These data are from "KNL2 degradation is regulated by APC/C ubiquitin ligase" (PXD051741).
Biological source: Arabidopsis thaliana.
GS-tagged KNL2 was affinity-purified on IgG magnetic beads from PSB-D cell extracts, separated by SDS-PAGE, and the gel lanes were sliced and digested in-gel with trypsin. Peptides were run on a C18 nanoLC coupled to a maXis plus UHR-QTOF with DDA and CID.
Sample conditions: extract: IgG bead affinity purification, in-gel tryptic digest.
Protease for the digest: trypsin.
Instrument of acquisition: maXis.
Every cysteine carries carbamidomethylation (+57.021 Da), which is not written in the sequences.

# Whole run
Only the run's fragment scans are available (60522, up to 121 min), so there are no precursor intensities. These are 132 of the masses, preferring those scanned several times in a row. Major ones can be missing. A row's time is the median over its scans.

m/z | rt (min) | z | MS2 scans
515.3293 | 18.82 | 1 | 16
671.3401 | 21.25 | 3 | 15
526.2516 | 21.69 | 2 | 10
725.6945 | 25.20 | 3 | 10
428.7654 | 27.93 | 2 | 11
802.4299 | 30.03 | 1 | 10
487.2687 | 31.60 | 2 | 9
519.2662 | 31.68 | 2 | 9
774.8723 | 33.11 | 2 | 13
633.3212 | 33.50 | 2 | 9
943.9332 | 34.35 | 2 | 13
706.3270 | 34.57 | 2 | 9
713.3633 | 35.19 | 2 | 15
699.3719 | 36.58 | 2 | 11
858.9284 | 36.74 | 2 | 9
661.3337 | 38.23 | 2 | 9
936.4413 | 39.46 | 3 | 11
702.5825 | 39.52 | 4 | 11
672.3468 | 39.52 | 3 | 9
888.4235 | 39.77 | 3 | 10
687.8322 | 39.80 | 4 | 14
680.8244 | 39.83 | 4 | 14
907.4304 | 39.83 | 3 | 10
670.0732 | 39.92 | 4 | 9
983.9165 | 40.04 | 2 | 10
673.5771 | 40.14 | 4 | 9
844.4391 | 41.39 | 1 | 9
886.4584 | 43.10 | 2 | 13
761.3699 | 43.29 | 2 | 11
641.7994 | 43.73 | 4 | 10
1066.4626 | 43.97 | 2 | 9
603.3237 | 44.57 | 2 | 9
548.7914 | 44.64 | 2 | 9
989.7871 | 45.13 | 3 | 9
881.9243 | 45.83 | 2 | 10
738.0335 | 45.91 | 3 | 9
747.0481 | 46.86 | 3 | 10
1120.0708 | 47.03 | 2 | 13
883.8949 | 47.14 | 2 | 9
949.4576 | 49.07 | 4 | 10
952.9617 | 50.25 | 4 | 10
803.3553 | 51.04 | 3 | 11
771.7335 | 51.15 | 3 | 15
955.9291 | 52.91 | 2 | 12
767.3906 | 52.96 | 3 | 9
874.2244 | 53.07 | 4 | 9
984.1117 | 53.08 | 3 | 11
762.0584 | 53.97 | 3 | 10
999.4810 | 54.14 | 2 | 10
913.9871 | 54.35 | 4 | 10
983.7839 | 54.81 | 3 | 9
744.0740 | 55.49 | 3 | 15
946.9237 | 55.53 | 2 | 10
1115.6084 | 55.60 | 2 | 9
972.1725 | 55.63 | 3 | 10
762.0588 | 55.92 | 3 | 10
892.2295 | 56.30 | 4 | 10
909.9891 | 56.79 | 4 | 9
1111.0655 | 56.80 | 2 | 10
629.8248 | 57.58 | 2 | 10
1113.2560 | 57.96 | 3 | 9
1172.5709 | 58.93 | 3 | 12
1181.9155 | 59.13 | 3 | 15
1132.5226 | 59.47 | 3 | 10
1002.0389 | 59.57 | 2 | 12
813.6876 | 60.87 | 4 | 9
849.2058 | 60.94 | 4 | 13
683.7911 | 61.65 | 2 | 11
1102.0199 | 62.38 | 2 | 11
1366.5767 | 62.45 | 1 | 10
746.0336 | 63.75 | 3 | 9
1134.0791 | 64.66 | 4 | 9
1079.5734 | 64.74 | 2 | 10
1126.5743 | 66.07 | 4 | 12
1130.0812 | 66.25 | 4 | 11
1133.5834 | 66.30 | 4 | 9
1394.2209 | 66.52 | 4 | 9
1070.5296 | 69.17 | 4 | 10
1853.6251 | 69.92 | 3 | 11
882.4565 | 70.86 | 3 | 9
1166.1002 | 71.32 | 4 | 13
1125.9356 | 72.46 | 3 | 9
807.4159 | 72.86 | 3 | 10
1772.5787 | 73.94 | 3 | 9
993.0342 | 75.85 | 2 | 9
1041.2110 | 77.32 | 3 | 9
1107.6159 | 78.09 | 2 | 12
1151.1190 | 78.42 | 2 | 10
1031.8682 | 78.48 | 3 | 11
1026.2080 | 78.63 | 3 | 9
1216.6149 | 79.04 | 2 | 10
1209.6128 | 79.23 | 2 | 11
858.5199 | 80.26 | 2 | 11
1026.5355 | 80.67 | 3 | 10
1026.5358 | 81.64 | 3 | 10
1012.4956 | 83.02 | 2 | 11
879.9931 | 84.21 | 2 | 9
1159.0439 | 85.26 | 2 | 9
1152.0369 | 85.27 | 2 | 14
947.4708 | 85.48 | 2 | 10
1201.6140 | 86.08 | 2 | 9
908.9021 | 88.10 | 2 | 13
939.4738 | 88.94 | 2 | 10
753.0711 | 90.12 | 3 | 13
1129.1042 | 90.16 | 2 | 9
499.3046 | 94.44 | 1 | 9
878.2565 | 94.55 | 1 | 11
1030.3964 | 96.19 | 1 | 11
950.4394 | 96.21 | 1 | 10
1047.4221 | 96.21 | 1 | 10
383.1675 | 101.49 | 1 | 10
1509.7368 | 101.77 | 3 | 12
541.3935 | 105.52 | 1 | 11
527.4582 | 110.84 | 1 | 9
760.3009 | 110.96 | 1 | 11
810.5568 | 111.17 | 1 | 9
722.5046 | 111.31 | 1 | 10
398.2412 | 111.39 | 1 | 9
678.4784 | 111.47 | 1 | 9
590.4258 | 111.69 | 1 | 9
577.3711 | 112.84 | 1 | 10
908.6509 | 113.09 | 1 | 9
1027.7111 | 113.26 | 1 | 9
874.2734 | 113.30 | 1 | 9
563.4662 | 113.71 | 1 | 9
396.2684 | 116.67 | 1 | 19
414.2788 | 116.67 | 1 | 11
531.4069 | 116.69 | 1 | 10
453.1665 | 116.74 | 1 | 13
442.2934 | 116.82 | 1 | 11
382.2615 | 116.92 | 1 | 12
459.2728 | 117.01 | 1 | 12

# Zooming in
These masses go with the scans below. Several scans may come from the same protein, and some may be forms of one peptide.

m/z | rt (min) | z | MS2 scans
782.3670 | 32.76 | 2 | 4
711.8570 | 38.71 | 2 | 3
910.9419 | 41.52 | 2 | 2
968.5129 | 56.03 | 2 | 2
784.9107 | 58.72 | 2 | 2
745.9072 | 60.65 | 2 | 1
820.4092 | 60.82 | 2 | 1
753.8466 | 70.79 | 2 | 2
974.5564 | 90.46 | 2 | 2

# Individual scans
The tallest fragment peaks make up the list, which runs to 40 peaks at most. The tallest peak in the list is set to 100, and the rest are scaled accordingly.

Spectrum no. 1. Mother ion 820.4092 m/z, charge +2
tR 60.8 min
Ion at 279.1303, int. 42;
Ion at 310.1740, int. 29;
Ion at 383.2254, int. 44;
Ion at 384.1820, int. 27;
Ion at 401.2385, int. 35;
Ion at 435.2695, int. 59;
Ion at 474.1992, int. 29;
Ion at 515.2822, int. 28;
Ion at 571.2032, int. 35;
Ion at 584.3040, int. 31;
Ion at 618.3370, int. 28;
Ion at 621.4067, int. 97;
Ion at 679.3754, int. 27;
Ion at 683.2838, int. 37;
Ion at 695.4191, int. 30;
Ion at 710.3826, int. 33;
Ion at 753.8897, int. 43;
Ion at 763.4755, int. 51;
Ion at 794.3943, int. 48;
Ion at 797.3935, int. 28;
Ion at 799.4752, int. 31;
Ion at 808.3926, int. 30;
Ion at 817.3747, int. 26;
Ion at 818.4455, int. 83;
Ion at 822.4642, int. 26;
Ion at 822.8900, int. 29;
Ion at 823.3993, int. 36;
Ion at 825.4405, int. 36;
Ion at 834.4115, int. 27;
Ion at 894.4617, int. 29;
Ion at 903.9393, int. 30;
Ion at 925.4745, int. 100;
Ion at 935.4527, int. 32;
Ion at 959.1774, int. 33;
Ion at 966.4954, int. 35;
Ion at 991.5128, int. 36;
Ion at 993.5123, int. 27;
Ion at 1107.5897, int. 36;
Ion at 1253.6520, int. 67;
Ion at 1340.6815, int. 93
Candidate sequences:
- NGQSQSLDDFLFLR: 90%
Source protein: Protein PAT1 homolog (PAT1, Q0WPK4)
Assigned peaks:
ion	m/z
y3	435.27
y5	695.42
y7	925.47
y9-H2O	1107.59
y10	1253.65
y11	1340.68

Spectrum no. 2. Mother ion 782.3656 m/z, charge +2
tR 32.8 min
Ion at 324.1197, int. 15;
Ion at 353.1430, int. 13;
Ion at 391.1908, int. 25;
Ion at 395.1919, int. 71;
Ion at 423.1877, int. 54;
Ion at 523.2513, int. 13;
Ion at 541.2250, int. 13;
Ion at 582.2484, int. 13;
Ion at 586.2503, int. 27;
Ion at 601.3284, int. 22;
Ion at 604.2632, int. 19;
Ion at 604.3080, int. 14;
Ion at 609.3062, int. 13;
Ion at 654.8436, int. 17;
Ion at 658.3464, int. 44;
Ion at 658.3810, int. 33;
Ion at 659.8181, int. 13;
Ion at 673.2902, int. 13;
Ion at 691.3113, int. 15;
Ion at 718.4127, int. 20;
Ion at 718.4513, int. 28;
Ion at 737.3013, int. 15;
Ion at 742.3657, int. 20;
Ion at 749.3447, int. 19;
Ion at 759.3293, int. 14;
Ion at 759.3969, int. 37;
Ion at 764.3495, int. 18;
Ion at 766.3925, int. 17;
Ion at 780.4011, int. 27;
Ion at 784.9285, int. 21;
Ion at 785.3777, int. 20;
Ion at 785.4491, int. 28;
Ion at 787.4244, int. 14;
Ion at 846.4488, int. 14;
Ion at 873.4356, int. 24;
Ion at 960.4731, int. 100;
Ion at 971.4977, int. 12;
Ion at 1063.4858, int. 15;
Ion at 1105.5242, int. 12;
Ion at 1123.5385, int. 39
Candidate sequences:
- EPDVYSNTGPITDR: 99%
Source protein: Protein PAT1 homolog (PAT1, Q0WPK4)
Assigned peaks:
ion	m/z
b3-H2O	324.12
y3	391.19
b4-H2O	423.19
b5-H2O	586.25
y5	601.33
b5	604.26
y6	658.35
b6-H2O	673.29
y7-NH3	742.37
y7	759.40
y8	873.44
y9	960.47
y10-H2O	1105.52
y10	1123.54

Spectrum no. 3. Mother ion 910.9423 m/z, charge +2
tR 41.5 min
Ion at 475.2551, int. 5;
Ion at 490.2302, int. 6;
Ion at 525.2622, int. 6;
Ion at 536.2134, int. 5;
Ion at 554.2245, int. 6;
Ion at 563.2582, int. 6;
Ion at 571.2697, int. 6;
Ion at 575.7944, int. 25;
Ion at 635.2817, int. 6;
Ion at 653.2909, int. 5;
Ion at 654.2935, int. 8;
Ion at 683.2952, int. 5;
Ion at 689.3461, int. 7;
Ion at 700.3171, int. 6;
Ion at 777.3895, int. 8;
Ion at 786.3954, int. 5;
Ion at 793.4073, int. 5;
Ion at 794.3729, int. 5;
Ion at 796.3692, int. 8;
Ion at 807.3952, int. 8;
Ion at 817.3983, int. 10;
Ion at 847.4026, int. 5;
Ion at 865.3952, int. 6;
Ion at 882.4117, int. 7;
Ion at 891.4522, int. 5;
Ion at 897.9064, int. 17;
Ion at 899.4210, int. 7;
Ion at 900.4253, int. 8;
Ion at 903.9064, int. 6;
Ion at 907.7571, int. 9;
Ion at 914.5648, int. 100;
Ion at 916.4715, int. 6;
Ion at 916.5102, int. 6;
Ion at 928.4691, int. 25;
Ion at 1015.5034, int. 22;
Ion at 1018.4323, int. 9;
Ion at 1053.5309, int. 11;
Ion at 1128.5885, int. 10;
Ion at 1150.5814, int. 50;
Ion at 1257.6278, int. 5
Candidate sequences:
- SSFVSYPPPGSISPDQR: 60%
Source protein: Protein PAT1 homolog (PAT1, Q0WPK4), if the peptide is right
Assigned peaks:
ion	m/z
b5-H2O	490.23
y11 2+	575.79
b6-H2O	653.29
b8-H2O	847.40
b8	865.40
y10	1053.53
y11	1150.58

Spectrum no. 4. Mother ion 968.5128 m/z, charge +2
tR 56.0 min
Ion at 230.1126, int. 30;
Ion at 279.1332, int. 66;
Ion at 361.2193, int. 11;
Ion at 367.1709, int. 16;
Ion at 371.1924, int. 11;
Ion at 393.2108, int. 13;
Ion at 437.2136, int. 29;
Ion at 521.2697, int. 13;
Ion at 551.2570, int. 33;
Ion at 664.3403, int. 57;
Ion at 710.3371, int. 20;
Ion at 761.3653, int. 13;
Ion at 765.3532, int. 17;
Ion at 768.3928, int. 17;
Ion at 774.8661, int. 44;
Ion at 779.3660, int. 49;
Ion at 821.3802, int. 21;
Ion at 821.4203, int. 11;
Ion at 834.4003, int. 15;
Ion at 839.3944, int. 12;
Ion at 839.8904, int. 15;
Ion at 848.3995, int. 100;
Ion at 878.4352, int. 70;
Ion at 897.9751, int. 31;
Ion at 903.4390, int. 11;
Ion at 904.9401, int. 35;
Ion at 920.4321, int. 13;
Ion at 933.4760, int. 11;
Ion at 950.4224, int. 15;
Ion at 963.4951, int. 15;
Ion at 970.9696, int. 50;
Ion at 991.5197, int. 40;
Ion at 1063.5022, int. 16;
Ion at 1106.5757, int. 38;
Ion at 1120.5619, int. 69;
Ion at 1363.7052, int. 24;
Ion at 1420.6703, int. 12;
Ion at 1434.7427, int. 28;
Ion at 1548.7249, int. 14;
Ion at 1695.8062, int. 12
Candidate sequences:
- LSTSIASGISTSEDLLSVR: 60%
Source protein: Calcium-transporting ATPase 1 (ACA1, Q37145), if the peptide is right
Assigned peaks:
ion	m/z
y3	361.22
b4-H2O	371.19
y10	1106.58
y13	1363.71
y14	1434.74

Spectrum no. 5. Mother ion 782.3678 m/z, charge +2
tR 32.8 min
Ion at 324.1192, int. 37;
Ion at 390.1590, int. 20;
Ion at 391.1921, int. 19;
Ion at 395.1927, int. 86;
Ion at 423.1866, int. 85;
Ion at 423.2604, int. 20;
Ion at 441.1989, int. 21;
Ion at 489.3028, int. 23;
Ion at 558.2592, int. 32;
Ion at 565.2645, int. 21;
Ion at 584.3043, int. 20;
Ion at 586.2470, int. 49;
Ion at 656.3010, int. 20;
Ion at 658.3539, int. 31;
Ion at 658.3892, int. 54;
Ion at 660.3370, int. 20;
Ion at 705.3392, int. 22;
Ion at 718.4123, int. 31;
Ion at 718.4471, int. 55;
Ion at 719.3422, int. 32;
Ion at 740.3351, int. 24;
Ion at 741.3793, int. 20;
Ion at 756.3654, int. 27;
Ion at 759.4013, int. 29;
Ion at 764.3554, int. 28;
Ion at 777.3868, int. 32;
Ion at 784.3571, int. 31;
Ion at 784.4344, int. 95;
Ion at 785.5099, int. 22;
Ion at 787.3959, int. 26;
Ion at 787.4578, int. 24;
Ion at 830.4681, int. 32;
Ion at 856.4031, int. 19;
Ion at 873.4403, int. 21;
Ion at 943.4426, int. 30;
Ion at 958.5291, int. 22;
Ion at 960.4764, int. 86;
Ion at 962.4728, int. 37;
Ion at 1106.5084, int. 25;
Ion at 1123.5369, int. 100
The same precursor as scan 2 and at about the same time. Shared peaks include that scan's y3, y6, y7, y8, y9 and y10.
Candidate sequences:
- EPDVYSNTGPITDR: 90%
Source protein: Protein PAT1 homolog (PAT1, Q0WPK4)
Assigned peaks:
ion	m/z
b3-H2O	324.12
y3	391.19
b4-H2O	423.19
b4	441.20
y5-NH3	584.30
b5-H2O	586.25
y6	658.35
y7	759.40
y8	873.44
y9-NH3	943.44
y9	960.48
y10-NH3	1106.51
y10	1123.54

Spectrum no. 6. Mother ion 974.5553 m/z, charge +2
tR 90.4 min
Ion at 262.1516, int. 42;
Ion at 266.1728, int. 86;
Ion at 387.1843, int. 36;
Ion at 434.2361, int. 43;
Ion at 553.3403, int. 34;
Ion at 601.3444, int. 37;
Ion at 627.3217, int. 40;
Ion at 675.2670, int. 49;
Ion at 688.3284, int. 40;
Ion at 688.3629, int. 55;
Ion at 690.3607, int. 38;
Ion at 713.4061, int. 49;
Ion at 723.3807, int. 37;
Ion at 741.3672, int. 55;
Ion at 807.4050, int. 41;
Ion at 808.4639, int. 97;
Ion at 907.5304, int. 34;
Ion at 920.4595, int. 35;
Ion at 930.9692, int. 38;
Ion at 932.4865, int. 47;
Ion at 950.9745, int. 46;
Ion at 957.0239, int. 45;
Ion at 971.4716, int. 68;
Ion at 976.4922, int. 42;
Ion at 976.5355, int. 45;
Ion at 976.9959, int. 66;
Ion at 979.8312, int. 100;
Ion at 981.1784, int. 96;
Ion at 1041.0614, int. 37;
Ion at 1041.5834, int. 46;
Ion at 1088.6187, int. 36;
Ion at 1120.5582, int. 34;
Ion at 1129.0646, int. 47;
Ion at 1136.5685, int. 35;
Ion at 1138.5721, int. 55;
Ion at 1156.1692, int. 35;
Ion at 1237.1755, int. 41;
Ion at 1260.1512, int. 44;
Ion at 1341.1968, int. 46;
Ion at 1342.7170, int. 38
Candidate sequences:
- [-17.0265]-QALLQSLAVSLQLGDPLAK: 60%
Source protein: Protein PAT1 homolog (PAT1, Q0WPK4), if the peptide is right
Assigned peaks:
ion	m/z
y7	713.41
b8	808.46
b9	907.53
b10-H2O	976.54
y10	1041.58

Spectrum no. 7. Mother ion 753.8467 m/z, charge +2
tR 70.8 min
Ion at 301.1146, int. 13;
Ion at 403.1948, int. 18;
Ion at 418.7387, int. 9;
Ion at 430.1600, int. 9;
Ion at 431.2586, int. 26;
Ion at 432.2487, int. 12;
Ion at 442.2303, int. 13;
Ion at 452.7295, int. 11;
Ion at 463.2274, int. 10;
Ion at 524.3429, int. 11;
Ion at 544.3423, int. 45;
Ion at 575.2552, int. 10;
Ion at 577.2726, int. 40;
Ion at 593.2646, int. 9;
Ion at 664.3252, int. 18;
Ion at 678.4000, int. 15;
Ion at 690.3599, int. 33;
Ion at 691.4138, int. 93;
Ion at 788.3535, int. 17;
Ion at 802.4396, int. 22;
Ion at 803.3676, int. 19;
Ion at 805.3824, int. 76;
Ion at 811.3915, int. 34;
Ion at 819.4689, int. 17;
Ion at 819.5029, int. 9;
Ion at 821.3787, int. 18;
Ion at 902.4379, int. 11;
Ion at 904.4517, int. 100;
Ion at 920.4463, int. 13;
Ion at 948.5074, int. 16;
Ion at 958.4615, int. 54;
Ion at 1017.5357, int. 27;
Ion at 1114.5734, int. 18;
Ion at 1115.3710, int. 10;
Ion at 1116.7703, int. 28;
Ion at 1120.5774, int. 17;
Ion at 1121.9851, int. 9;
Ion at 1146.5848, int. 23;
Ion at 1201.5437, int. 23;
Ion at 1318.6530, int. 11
Candidate sequences:
- ASFNEFFNMLMR: 90%
Source protein: Protein PAT1 homolog (PAT1, Q0WPK4)
Assigned peaks:
ion	m/z
y5	664.33
y6	811.39
y7	958.46
b10	1201.54

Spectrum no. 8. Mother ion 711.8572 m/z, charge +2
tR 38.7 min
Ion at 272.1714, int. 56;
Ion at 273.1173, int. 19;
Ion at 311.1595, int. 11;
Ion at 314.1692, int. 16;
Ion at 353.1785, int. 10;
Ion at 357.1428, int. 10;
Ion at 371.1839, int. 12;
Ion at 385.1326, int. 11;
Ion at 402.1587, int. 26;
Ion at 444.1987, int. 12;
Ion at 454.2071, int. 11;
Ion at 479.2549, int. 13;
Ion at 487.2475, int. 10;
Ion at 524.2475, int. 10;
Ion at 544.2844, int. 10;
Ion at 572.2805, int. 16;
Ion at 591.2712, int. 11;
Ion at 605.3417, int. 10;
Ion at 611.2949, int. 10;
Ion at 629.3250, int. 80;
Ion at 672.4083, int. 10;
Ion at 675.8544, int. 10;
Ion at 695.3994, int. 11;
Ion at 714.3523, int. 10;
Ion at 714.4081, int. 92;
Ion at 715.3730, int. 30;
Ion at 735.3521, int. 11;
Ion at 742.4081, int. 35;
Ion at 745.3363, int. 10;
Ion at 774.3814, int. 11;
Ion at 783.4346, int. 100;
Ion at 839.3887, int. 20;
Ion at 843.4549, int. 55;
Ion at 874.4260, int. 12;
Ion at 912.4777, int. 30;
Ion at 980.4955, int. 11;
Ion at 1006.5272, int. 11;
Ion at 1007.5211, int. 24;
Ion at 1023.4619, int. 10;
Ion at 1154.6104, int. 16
Candidate sequences:
- LSSEYTLPEEVR: 90%
Source protein: Calcium-transporting ATPase 1 (ACA1, Q37145)
Assigned peaks:
ion	m/z
y5	629.33
y6	742.41
y7	843.45
y8	1006.53

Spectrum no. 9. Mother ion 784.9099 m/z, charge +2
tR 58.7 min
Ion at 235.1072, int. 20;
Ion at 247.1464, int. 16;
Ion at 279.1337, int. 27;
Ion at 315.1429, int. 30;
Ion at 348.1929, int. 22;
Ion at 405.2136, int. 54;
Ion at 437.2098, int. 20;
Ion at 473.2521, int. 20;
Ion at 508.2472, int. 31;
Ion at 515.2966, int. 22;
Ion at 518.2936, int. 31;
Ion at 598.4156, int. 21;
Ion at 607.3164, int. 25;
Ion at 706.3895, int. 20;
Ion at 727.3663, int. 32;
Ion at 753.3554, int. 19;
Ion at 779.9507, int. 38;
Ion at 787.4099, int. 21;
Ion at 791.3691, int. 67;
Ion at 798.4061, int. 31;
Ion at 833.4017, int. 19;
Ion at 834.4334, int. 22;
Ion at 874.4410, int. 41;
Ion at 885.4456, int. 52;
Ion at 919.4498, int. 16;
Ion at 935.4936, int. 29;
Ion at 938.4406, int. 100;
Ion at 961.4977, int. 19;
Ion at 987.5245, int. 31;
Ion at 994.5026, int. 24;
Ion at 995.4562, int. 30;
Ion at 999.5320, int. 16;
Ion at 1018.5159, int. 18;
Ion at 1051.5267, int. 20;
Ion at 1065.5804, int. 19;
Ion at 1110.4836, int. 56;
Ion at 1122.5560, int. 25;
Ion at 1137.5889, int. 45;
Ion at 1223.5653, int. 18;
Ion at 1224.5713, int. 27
Candidate sequences:
- YLQLIFPGSDLM[+15.9949]R: 90%
Source protein: Protein PAT1 homolog (PAT1, Q0WPK4)
Assigned peaks:
ion	m/z
b3	405.21
b4	518.29
y7	791.37
y8-CH4SO	874.44
y8	938.44
y9-CH4SO	987.52
y9	1051.53

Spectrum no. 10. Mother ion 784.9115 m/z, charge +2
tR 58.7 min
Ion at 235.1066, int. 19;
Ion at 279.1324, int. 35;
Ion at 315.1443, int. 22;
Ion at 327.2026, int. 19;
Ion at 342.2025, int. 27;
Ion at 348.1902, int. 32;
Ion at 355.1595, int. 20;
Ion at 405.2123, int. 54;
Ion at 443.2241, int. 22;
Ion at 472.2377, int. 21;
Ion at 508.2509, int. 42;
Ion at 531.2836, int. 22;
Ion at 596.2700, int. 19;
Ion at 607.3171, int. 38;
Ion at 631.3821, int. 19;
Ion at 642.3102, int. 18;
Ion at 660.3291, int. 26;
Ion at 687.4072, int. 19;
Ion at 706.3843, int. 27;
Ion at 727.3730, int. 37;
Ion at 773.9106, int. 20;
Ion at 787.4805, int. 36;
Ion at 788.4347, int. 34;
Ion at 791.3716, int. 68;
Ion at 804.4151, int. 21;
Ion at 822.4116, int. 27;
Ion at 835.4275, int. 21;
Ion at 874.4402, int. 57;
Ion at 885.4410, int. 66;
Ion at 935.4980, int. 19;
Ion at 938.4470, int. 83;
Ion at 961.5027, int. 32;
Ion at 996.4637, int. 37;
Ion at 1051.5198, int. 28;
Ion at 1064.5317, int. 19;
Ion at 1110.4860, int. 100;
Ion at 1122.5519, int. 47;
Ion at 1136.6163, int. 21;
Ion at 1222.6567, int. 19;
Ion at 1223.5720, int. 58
Same precursor as scan 9 and at about the same time. Shared peaks include that scan's b3, y7, y8 and y9.
Candidate sequences:
- YLQLIFPGSDLM[+15.9949]R: 90%
Source protein: Protein PAT1 homolog (PAT1, Q0WPK4)
Assigned peaks:
ion	m/z
b3	405.21
b5	631.38
y7-CH4SO	727.37
y7	791.37
y8-CH4SO	874.44
y8	938.45
y9	1051.52

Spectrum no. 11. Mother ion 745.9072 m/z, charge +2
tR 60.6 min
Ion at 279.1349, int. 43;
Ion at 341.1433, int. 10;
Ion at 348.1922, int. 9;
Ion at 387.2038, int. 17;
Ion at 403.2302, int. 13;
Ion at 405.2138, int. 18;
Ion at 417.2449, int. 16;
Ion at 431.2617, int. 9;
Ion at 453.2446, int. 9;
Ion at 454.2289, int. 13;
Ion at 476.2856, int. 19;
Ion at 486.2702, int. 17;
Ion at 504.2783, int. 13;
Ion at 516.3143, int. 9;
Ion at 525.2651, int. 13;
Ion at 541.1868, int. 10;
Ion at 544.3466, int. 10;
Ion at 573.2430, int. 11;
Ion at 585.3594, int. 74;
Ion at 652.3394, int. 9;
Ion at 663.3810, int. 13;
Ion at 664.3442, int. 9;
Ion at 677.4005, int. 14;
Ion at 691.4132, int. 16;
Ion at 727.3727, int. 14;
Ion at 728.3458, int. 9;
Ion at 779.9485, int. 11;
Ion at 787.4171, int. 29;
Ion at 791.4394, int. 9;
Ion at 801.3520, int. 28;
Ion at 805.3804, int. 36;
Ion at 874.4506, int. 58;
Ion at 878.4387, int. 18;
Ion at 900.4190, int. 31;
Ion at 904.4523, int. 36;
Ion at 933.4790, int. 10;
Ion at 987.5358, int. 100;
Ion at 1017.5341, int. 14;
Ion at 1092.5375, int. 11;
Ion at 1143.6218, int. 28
Candidate sequences:
- SLFGVLSSDPDIIK: 99%
Source protein: Protein PAT1 homolog (PAT1, Q0WPK4)
Assigned peaks:
ion	m/z
b3	348.19
b4-H2O	387.20
b4	405.21
a5	476.29
b5-H2O	486.27
b5	504.28
y5	585.36
y7	787.42
b8	791.44
y8	874.45
y9	987.54
y11	1143.62

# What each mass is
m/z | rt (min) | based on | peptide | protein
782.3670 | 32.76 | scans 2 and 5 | EPDVYSNTGPITDR | PAT1
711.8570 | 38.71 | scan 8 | LSSEYTLPEEVR | ACA1
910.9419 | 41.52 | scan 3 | SSFVSYPPPGSISPDQR (uncertain) | PAT1, if the peptide is right
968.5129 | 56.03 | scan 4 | LSTSIASGISTSEDLLSVR (uncertain) | ACA1, if the peptide is right
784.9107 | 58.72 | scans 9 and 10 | YLQLIFPGSDLM[+15.9949]R | PAT1
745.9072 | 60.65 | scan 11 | SLFGVLSSDPDIIK | PAT1
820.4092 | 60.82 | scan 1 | NGQSQSLDDFLFLR | PAT1
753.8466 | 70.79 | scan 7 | ASFNEFFNMLMR | PAT1
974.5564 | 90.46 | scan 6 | [-17.0265]-QALLQSLAVSLQLGDPLAK (uncertain) | PAT1, if the peptide is right

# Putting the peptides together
- Scans 1, 2, 5, 7, 9, 10 and 11: 5 peptides of Protein PAT1 homolog (PAT1, Q0WPK4). These scans cover residues 98-111, 566-579, 593-605, 617-630 and 708-719 of its 793 residues. Scans 3 and 6 may belong here too.